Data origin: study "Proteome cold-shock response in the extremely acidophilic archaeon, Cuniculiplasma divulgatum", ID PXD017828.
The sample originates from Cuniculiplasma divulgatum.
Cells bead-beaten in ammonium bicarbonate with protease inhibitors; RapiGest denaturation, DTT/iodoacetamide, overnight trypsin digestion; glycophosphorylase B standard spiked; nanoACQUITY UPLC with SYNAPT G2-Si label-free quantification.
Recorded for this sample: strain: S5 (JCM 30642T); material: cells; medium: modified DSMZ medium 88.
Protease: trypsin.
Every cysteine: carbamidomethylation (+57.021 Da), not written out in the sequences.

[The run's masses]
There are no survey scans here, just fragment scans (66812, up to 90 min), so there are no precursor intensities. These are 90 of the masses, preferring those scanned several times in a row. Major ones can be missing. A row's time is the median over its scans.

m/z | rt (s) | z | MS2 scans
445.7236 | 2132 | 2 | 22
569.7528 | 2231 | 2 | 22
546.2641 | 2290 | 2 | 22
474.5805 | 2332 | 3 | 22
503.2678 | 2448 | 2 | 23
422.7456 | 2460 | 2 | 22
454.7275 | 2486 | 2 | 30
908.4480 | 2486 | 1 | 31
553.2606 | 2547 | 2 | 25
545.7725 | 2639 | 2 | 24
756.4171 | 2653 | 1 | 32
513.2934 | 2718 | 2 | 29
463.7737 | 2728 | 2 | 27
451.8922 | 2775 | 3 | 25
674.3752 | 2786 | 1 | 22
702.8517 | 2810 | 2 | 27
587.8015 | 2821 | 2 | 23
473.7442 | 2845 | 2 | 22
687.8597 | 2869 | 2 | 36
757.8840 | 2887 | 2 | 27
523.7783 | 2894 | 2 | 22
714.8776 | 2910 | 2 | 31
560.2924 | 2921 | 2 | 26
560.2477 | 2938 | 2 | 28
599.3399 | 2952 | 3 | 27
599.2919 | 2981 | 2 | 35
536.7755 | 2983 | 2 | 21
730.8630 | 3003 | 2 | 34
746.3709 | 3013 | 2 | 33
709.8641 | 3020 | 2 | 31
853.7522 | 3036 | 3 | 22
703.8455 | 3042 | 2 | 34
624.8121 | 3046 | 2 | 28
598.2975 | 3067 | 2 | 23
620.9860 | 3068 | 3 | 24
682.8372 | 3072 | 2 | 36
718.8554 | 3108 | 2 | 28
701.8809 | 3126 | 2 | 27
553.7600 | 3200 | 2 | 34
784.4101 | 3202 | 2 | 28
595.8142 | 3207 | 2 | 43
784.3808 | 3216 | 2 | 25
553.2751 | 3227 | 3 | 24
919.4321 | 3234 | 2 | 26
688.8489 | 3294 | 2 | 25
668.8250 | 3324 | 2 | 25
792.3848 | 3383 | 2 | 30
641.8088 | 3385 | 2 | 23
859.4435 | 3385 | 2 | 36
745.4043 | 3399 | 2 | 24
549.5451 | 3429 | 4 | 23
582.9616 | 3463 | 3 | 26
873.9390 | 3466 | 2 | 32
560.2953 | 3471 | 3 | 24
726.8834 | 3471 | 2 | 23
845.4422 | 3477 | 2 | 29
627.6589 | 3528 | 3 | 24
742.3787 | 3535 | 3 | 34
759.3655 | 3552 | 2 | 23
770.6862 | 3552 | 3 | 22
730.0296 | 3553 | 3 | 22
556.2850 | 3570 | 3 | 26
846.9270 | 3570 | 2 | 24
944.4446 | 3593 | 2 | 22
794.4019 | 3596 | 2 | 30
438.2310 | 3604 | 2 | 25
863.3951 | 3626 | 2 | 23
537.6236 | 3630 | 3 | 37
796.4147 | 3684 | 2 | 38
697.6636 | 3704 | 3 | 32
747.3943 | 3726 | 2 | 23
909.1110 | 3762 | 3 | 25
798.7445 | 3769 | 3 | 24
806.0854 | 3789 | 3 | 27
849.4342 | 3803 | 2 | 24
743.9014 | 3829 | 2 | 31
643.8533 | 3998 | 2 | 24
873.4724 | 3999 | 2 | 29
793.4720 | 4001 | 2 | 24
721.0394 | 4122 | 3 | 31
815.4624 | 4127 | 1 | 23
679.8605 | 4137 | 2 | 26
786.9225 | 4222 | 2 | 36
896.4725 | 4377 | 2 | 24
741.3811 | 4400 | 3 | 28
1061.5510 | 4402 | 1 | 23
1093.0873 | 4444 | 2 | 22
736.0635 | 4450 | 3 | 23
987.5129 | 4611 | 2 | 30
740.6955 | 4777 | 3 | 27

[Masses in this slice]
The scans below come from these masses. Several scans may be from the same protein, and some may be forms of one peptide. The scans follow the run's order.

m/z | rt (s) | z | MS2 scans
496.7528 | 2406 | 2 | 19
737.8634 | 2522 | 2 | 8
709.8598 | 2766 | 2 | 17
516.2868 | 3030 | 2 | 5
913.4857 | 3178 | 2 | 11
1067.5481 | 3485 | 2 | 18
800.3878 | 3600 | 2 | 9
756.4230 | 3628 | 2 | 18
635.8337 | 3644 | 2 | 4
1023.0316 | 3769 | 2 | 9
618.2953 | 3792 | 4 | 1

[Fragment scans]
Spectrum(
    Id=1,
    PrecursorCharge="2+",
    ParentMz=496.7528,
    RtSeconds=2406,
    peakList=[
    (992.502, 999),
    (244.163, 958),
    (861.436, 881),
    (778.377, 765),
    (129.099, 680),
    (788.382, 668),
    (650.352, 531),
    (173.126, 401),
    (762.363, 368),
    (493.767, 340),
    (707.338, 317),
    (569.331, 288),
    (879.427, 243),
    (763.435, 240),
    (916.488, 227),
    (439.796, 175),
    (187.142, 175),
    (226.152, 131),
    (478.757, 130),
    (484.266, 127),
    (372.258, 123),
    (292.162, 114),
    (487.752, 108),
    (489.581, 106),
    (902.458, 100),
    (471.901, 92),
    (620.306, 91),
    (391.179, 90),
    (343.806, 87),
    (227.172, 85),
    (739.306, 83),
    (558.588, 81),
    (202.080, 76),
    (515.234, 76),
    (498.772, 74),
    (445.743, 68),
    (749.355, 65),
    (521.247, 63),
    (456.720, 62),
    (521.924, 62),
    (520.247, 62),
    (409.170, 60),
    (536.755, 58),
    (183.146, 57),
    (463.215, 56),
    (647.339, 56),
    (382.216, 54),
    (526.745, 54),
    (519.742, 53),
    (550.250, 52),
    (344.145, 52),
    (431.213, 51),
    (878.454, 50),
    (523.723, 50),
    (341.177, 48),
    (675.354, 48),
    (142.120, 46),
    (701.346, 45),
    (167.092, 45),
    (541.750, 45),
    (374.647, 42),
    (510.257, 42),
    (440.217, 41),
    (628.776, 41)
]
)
Best match: LTASFNDPK
Posterior probability: 99%
Also possible: nothing close
From: Polyamine aminopropyltransferase (speE, A0A1N5W844)
Fragment ions:
| m/z | ion |
|---|---|
| 187.142 | a2 |
| 244.163 | y2 |
| 431.213 | y8-H2O++ |
| 440.217 | y8++ |
| 487.752 | prec-H2O++ |
| 620.306 | y5 |
| 707.338 | y6 |
| 749.355 | b7 |
| 778.377 | y7 |
| 879.427 | y8 |

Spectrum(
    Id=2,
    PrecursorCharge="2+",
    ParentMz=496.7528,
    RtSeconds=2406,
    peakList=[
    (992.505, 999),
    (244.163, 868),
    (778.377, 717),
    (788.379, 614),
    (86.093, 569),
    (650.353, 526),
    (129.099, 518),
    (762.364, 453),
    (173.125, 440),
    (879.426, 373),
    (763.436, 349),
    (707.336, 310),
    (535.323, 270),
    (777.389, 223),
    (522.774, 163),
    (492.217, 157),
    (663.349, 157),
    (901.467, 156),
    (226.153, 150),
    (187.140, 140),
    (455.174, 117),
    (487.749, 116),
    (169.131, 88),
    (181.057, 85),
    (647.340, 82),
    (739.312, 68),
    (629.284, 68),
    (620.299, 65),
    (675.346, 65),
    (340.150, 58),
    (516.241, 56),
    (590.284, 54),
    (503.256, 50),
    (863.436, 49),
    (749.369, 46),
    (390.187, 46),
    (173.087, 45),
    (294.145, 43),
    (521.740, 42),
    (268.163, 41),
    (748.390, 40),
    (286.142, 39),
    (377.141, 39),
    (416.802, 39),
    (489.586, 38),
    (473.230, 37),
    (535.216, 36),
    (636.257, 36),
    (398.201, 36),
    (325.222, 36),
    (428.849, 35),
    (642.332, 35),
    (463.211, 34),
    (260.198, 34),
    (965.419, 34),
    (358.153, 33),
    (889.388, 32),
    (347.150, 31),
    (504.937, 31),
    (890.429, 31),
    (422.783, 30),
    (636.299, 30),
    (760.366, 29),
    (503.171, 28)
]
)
Same precursor as scan 1 and at about the same time. The peaks in common include that scan's y2, y5, y6, y7 and y8.
Best match: LTASFNDPK
Posterior probability: 99%
Also possible: nothing close
From: Polyamine aminopropyltransferase (speE, A0A1N5W844)
Fragment ions:
| m/z | ion |
|---|---|
| 226.153 | y2-H2O |
| 244.163 | y2 |
| 268.163 | b3-H2O |
| 377.141 | int FND |
| 473.230 | y4 |
| 487.749 | prec-H2O++ |
| 620.299 | y5 |
| 707.336 | y6 |
| 760.366 | y7-H2O |
| 778.377 | y7 |
| 879.426 | y8 |
| 992.505 | prec |

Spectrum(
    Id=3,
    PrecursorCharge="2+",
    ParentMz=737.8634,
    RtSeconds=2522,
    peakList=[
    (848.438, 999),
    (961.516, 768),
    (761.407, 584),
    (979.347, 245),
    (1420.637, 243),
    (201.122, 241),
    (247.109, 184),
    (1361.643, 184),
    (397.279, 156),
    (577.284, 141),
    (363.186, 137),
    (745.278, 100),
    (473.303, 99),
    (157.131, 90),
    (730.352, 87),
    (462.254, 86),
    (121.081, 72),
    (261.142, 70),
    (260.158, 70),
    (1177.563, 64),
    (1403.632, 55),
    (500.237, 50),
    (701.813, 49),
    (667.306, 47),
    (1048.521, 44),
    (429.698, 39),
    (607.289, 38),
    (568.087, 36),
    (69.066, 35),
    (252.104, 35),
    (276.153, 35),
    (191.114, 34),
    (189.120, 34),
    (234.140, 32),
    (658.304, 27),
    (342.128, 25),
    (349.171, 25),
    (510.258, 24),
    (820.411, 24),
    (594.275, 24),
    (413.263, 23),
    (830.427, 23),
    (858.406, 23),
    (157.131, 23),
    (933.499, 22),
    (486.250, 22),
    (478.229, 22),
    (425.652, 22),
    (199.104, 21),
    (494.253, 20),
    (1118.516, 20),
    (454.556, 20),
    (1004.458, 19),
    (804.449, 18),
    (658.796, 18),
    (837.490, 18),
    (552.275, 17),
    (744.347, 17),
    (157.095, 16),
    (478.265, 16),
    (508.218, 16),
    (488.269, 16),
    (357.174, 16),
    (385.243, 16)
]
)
Best match: ISPEDEASKEIEK
Posterior probability: 90%
Also possible: nothing close
From: DUF2175 domain-containing protein (CPM_1271, A0A1R4A7X4)
Fragment ions:
| m/z | ion |
|---|---|
| 201.122 | b2 |
| 276.153 | y2 |
| 804.449 | y7 |
| 933.499 | y8 |
| 1048.521 | y9 |
| 1177.563 | y10 |
| 1361.643 | y12 |

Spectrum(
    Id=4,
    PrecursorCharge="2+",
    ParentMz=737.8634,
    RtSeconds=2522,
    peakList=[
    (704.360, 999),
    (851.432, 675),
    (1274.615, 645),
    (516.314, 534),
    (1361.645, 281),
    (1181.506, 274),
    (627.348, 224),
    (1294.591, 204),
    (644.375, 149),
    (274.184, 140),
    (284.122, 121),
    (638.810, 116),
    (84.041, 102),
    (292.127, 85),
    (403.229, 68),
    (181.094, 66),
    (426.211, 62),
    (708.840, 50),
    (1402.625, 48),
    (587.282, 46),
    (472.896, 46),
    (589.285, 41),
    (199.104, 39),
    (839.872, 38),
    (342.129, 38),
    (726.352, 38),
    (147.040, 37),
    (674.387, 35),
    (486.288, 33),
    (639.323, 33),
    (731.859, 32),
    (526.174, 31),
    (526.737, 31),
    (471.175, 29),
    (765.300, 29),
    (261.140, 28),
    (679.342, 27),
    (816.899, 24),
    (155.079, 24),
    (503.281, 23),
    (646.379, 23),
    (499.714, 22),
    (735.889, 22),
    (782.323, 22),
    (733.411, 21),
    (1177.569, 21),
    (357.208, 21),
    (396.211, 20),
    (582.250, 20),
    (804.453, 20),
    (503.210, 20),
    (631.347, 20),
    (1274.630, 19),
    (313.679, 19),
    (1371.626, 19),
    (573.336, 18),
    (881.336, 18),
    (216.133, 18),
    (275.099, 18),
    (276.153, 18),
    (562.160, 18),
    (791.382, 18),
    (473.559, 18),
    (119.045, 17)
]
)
The same precursor as scan 3 and at about the same time. Recurring here: scan 3's y2, y7, y10 and y12.
Best match: ISPEDEASKEIEK
Posterior probability: 99%
Also possible: nothing close
From: DUF2175 domain-containing protein (CPM_1271, A0A1R4A7X4)
Fragment ions:
| m/z | ion |
|---|---|
| 276.153 | y2 |
| 589.285 | y10++ |
| 646.379 | y5 |
| 733.411 | y6 |
| 804.453 | y7 |
| 1177.569 | y10 |
| 1274.615 | y11 |
| 1361.645 | y12 |

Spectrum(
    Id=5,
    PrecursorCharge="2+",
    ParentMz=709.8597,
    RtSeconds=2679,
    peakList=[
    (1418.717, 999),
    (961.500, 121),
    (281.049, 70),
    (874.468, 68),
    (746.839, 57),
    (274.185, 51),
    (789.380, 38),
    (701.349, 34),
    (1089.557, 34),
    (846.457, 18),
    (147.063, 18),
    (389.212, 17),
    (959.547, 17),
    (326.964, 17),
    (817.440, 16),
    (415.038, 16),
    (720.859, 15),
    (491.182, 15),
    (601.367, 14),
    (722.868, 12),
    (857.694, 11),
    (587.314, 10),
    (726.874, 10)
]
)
Best match: LSEQSGSEIVDVR
Posterior probability: 99%
Also possible: nothing close
From: NAD dependent epimerase/dehydratase family (CSP5_0011, A0A1N5RZB5)
Fragment ions:
| m/z | ion |
|---|---|
| 274.185 | y2 |
| 389.212 | y3 |
| 601.367 | y5 |
| 701.349 | prec-NH3++ |
| 817.440 | y7 |
| 874.468 | y8 |
| 961.500 | y9 |
| 1089.557 | y10 |
| 1418.717 | prec |

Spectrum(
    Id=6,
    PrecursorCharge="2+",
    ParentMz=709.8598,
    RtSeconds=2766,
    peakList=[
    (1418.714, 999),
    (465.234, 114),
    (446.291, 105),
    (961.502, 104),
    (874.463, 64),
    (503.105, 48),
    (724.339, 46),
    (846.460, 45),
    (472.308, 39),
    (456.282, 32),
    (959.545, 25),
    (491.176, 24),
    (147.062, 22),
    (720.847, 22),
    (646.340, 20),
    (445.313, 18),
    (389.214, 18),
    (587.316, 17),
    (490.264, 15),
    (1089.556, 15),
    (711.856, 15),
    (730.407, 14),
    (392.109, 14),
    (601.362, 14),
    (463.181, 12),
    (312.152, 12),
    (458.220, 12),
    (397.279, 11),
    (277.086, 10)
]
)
The same precursor as scan 5. The peaks in common include scan 5's y3, y5, y8, y9 and y10.
Best match: LSEQSGSEIVDVR
Posterior probability: 90%
Also possible: nothing close
From: NAD dependent epimerase/dehydratase family (CSP5_0011, A0A1N5RZB5)
Fragment ions:
| m/z | ion |
|---|---|
| 312.152 | b3-H2O |
| 389.214 | y3 |
| 458.220 | b4 |
| 601.362 | y5 |
| 730.407 | y6 |
| 874.463 | y8 |
| 961.502 | y9 |
| 1089.556 | y10 |
| 1418.714 | prec |

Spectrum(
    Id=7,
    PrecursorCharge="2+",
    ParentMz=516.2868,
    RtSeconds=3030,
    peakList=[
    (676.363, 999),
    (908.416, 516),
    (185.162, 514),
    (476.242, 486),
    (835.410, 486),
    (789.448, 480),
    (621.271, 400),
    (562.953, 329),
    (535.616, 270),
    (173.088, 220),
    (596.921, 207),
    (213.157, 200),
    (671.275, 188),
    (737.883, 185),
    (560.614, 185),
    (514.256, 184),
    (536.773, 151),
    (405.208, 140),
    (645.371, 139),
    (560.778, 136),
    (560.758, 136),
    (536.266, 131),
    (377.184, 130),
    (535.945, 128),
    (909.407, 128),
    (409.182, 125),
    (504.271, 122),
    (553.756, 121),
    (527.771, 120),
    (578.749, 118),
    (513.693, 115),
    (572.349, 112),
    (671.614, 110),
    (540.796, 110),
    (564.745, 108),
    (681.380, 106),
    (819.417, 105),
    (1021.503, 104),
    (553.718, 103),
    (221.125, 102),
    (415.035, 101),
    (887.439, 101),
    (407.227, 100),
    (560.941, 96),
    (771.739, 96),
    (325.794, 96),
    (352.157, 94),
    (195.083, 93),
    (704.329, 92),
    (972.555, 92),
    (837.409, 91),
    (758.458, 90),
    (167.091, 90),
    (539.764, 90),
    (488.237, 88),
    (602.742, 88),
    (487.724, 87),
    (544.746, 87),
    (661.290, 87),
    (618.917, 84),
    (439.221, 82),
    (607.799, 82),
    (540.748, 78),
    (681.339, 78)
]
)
Best match: ELISLATER
Posterior probability: 98%
Also possible: nothing close
From: Oxidoreductase (CPM_0861, A0A1R4A6V9)
Fragment ions:
| m/z | ion |
|---|---|
| 405.208 | y3 |
| 476.242 | y4 |
| 676.363 | y6 |
| 789.448 | y7 |

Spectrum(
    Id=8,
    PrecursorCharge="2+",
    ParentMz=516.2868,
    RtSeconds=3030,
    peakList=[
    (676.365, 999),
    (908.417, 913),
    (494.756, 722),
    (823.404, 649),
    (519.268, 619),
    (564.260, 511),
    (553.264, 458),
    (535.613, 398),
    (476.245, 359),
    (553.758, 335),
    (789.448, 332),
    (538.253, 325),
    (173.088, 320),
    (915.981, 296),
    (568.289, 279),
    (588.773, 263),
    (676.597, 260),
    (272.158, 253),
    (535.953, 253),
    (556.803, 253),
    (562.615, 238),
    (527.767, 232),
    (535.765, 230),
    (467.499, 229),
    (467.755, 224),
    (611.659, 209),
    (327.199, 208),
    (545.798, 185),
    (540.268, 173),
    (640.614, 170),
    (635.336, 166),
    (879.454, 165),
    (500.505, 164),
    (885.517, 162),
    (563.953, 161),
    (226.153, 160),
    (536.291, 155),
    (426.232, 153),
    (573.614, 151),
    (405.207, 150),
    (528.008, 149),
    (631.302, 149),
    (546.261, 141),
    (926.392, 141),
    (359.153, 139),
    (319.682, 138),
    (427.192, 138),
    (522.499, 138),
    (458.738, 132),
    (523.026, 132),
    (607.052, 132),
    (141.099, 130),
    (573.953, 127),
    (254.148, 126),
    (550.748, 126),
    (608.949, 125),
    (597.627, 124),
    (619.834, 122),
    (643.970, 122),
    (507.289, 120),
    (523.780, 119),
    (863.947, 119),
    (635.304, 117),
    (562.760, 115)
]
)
Same precursor as scan 7 and at about the same time. Shared peaks include scan 7's y3, y4, y6 and y7.
Best match: ELISLATER
Posterior probability: 90%
Also possible: nothing close
From: Oxidoreductase (CPM_0861, A0A1R4A6V9)
Fragment ions:
| m/z | ion |
|---|---|
| 405.207 | y3 |
| 476.245 | y4 |
| 507.289 | prec-H2O++ |
| 676.365 | y6 |
| 789.448 | y7 |
| 885.517 | y8-NH3 |

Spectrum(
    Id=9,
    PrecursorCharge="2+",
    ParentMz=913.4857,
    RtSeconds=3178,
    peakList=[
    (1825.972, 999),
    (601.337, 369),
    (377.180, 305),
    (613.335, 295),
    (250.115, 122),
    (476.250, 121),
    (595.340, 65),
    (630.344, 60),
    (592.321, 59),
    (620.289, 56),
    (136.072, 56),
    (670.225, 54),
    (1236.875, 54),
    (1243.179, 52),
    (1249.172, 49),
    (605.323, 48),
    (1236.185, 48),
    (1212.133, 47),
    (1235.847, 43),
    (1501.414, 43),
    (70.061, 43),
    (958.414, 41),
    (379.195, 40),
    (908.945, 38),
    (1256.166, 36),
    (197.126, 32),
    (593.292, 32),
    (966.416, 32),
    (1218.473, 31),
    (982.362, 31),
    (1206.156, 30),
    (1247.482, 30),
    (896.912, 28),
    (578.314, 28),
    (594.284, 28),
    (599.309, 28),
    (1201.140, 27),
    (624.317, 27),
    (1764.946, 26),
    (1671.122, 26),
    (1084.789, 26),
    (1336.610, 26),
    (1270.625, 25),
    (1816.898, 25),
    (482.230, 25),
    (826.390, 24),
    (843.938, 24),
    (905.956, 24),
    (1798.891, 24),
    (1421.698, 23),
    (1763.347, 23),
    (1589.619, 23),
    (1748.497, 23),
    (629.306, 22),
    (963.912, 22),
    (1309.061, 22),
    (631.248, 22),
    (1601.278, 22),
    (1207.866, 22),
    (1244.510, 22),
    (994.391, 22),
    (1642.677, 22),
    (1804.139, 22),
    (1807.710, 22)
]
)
Best match: unknown

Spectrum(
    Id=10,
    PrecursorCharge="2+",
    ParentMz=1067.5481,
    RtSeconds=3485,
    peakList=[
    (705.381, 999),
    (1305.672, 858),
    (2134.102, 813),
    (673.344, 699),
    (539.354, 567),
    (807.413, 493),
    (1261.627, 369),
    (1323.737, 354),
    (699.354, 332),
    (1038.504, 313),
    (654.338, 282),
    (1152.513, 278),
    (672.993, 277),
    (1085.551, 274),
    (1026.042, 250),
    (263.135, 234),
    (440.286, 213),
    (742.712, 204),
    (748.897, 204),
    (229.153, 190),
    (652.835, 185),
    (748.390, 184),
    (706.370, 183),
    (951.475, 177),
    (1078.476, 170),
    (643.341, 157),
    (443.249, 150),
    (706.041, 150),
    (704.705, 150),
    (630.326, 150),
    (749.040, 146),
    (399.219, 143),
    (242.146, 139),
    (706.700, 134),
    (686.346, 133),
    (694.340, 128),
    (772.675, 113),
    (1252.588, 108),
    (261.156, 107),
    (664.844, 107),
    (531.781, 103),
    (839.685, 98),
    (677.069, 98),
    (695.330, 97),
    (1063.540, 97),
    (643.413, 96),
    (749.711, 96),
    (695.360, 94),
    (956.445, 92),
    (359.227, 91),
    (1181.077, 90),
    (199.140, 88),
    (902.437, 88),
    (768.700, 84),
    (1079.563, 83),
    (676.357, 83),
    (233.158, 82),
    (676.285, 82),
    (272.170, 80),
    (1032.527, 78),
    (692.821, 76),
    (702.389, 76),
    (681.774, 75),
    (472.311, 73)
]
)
Best match: ILNDGGVVVTQSGSPFYQPR
Posterior probability: 60%
Also possible: nothing close
From: Polyamine aminopropyltransferase (speE, A0A1N5W844), if the peptide is right
Fragment ions:
| m/z | ion |
|---|---|
| 272.170 | y2 |
| 807.413 | y6 |
| 951.475 | y8 |
| 1038.504 | y9 |
| 1079.563 | b11-NH3 |
| 2134.102 | prec |

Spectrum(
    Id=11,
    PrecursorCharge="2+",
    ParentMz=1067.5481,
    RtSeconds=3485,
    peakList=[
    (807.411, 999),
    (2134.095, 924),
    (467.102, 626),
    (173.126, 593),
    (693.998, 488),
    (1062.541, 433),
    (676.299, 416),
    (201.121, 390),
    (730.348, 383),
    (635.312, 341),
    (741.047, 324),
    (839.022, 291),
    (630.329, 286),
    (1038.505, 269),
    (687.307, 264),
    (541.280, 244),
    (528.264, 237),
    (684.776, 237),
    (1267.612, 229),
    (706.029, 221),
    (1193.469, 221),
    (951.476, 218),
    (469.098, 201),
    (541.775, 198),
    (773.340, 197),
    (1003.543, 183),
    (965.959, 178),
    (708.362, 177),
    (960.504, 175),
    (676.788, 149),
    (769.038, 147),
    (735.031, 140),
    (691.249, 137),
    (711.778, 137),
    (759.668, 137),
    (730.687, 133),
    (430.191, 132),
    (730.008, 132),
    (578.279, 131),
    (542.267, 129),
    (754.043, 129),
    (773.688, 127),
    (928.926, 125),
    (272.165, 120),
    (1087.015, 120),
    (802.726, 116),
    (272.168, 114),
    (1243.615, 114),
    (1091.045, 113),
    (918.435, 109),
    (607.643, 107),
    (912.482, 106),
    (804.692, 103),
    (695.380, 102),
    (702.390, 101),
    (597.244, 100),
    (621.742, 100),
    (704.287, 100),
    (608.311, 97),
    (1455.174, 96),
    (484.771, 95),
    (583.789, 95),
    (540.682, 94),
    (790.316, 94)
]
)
Best match: ILNDGGVVVTQSGSPFYQPR
Posterior probability: 90%
Also possible: nothing close
From: Polyamine aminopropyltransferase (speE, A0A1N5W844)
Fragment ions:
| m/z | ion |
|---|---|
| 272.168 | y2 |
| 583.789 | y10++ |
| 807.411 | y6 |
| 951.476 | y8 |
| 1038.505 | y9 |
| 1267.612 | y11 |
| 2134.095 | prec |

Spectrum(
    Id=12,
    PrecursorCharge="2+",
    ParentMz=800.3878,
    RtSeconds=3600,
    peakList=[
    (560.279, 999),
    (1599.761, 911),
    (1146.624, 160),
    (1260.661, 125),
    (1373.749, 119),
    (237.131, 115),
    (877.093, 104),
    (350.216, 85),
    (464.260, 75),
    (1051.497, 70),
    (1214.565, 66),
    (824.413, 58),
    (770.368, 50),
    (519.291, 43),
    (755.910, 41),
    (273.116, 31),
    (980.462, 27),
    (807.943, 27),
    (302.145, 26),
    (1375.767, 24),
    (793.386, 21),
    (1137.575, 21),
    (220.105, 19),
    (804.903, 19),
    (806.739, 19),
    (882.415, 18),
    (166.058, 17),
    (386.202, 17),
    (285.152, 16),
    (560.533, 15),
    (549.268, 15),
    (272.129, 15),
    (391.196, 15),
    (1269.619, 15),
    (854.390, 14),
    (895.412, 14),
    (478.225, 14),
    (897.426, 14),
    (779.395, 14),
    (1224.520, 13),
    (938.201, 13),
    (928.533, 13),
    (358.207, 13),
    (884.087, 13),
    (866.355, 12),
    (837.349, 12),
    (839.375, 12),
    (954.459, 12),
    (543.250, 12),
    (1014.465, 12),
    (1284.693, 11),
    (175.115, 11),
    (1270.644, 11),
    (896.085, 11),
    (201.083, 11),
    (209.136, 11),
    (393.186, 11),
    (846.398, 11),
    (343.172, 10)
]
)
Best match: TGNLYAEEVAEFEK
Posterior probability: 90%
Also possible: nothing close
From: Oxidoreductase (CPM_0861, A0A1R4A6V9)
Fragment ions:
| m/z | ion |
|---|---|
| 273.116 | b3 |
| 358.207 | a4 |
| 386.202 | b4 |
| 549.268 | b5 |
| 980.462 | y8 |
| 1051.497 | y9 |
| 1214.565 | y10 |
| 1599.761 | prec |

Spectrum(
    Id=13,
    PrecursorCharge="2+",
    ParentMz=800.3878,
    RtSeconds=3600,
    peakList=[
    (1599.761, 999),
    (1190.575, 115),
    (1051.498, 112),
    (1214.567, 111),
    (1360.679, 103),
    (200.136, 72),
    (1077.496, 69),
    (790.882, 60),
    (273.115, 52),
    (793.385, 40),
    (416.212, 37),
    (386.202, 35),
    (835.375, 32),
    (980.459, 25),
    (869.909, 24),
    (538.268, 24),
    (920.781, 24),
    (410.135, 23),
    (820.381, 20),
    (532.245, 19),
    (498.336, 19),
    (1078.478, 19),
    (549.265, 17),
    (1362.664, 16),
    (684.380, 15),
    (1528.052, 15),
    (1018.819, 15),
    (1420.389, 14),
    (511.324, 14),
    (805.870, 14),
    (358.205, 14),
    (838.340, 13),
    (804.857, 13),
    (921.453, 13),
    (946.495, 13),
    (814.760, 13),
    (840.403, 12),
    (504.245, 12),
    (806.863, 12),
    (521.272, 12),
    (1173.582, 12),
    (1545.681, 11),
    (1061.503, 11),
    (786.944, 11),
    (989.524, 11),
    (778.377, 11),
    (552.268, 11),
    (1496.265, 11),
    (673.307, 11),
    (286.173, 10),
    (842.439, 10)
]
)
The same precursor as scan 12 and at about the same time. Shared peaks include scan 12's b3, b4, b5, y8, y9 and y10.
Best match: TGNLYAEEVAEFEK
Posterior probability: 90%
Also possible: nothing close
From: Oxidoreductase (CPM_0861, A0A1R4A6V9)
Fragment ions:
| m/z | ion |
|---|---|
| 273.115 | b3 |
| 386.202 | b4 |
| 521.272 | a5 |
| 532.245 | b5-NH3 |
| 549.265 | b5 |
| 552.268 | y4 |
| 980.459 | y8 |
| 1051.498 | y9 |
| 1214.567 | y10 |
| 1599.761 | prec |

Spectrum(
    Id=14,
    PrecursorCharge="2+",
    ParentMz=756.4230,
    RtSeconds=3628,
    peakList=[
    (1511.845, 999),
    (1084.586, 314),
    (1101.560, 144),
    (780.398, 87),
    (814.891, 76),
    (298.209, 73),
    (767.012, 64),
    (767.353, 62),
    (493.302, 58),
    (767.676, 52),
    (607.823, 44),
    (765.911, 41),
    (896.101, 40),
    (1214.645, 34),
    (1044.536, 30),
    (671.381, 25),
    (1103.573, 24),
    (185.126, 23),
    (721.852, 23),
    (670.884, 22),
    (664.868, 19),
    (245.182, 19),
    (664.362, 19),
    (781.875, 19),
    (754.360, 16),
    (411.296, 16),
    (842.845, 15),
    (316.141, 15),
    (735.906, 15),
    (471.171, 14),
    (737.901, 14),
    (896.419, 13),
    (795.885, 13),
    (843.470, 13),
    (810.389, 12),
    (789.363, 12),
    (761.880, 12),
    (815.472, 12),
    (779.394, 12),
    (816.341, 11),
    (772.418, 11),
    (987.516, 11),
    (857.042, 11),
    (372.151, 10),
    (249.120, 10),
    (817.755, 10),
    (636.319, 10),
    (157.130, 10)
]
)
Best match: ALIIGGGDGGAAGELLK
Posterior probability: 90%
Also possible: nothing close
From: Polyamine aminopropyltransferase (speE, A0A1N5W844)
Fragment ions:
| m/z | ion |
|---|---|
| 185.126 | b2 |
| 298.209 | b3 |
| 411.296 | b4 |
| 607.823 | y14++ |
| 664.362 | y15++ |
| 664.868 | y15++ isotope |
| 815.472 | y9 |
| 987.516 | y11 |
| 1044.536 | y12 |
| 1101.560 | y13 |
| 1214.645 | y14 |
| 1511.845 | prec |

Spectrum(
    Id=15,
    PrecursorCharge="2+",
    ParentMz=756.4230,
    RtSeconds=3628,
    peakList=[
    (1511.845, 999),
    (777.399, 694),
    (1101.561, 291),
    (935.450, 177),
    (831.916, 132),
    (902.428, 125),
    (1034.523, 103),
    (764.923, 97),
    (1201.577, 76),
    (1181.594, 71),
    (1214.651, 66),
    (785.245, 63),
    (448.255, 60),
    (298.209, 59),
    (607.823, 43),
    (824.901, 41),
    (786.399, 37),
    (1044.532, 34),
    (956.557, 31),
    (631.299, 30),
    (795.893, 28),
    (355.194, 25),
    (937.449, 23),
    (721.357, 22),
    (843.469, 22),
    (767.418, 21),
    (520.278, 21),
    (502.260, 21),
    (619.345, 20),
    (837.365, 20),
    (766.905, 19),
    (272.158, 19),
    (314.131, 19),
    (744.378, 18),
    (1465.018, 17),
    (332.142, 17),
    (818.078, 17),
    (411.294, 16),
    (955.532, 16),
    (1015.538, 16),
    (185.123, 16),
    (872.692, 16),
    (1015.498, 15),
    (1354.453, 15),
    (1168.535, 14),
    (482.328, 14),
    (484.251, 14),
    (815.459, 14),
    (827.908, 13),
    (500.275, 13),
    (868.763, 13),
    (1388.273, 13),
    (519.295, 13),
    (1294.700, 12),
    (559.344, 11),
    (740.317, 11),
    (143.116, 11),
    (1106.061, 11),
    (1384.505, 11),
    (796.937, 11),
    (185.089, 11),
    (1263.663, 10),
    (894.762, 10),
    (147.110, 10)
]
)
Same precursor as scan 14 and at about the same time. Shared peaks include scan 14's b3, b4, y9, y12, y13, y14 and y14++.
Best match: ALIIGGGDGGAAGELLK
Posterior probability: 90%
Also possible: nothing close
From: Polyamine aminopropyltransferase (speE, A0A1N5W844)
Fragment ions:
| m/z | ion |
|---|---|
| 147.110 | y1 |
| 298.209 | b3 |
| 411.294 | b4 |
| 559.344 | y5 |
| 607.823 | y14++ |
| 815.459 | y9 |
| 1044.532 | y12 |
| 1101.561 | y13 |
| 1214.651 | y14 |
| 1511.845 | prec |

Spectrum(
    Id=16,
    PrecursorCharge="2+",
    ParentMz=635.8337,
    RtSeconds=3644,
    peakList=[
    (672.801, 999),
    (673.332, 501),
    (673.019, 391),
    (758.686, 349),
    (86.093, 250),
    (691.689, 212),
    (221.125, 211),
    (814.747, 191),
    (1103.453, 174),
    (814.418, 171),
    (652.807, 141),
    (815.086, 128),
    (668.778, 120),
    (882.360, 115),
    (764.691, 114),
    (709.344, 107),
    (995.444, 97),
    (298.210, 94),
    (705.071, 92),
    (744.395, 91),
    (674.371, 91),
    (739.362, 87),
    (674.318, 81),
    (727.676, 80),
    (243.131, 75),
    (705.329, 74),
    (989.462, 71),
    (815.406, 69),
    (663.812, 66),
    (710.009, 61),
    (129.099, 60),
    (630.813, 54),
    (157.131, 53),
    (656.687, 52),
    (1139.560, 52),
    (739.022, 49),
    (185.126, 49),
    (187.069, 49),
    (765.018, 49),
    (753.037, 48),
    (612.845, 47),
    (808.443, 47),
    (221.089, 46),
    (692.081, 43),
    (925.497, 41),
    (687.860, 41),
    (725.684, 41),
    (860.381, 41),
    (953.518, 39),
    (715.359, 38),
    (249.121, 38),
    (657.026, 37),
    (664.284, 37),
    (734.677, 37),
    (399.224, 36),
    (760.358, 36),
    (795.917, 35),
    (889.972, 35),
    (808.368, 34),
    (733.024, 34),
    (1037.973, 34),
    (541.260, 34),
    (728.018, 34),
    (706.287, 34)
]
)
Against scan 14, this peptide measures about 241.18 Da lighter. The peaks in common include scan 14's b2 and b3. Shifted by that mass: that scan's y13 to 860.381 (y11 here).
Best match: ALIIGGGDGGAAGEL
Posterior probability: 60%
Also possible: nothing close
From: Polyamine aminopropyltransferase (speE, A0A1N5W844), if the peptide is right
Fragment ions:
| m/z | ion |
|---|---|
| 86.093 | immonium L/I |
| 157.131 | a2 |
| 185.126 | b2 |
| 243.131 | y2-H2O |
| 298.210 | b3 |
| 860.381 | y11 |
| 925.497 | a12 |
| 953.518 | b12 |
| 1139.560 | b14 |

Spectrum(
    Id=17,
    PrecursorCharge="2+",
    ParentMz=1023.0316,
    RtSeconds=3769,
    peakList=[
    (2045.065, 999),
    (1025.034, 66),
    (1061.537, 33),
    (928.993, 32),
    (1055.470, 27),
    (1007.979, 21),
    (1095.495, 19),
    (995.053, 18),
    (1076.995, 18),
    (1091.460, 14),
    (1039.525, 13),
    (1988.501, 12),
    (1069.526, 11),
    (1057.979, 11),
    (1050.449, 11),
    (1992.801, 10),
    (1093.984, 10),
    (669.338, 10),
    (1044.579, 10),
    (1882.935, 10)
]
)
Best match: VMPAILESGNEISGITTANK
Posterior probability: 60%
Also possible: nothing close
From: Oxidoreductase (CPM_0861, A0A1R4A6V9), if the peptide is right
Fragment ions:
| m/z | ion |
|---|---|
| 2045.065 | prec |

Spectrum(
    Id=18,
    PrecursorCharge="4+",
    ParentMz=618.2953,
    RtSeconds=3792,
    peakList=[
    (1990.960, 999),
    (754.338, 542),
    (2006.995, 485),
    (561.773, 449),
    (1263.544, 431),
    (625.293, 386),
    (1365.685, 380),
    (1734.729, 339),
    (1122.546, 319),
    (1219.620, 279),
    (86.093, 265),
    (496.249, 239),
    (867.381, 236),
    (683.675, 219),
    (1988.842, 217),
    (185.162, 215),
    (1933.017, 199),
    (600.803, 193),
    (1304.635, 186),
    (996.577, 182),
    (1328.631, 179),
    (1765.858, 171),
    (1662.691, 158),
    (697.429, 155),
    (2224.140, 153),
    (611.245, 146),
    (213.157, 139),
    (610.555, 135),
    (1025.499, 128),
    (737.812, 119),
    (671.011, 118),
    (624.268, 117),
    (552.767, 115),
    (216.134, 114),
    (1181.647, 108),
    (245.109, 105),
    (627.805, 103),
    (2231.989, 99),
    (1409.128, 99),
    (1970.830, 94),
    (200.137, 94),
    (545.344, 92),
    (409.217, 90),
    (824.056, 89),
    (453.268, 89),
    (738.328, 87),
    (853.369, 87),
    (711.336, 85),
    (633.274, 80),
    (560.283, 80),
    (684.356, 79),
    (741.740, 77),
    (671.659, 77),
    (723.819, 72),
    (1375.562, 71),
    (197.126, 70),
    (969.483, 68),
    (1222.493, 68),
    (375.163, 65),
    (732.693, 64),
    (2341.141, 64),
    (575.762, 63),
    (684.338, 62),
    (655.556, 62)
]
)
Best match: not identified

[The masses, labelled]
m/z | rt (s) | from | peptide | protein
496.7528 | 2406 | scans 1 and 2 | LTASFNDPK | speE
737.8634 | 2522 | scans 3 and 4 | ISPEDEASKEIEK | DUF2175 domain-containing protein (A0A1R4A7X4)
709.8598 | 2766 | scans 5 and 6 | LSEQSGSEIVDVR | NAD dependent epimerase/dehydratase family (A0A1N5RZB5)
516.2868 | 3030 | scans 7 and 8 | ELISLATER | Oxidoreductase (A0A1R4A6V9)
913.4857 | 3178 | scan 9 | unlabelled | -
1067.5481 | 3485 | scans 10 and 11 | ILNDGGVVVTQSGSPFYQPR | speE
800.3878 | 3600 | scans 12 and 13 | TGNLYAEEVAEFEK | Oxidoreductase (A0A1R4A6V9)
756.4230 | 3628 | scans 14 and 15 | ALIIGGGDGGAAGELLK | speE
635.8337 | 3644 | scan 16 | ALIIGGGDGGAAGEL (uncertain) | speE, if the peptide is right
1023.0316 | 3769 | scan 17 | VMPAILESGNEISGITTANK (uncertain) | Oxidoreductase (A0A1R4A6V9), if the peptide is right
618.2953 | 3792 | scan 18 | unlabelled | -

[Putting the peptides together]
- Scans 1, 2, 11, 14 and 15: 3 peptides of Polyamine aminopropyltransferase (speE, A0A1N5W844). These scans cover residues 83-99, 125-133 and 181-200 of its 274 residues. Scans 10 and 16 may belong here too.
- Scans 7, 8, 12 and 13: 2 peptides of Oxidoreductase (CPM_0861, A0A1R4A6V9). These scans cover residues 102-110 and 272-285 of its 318 residues. Scan 17 may belong here too.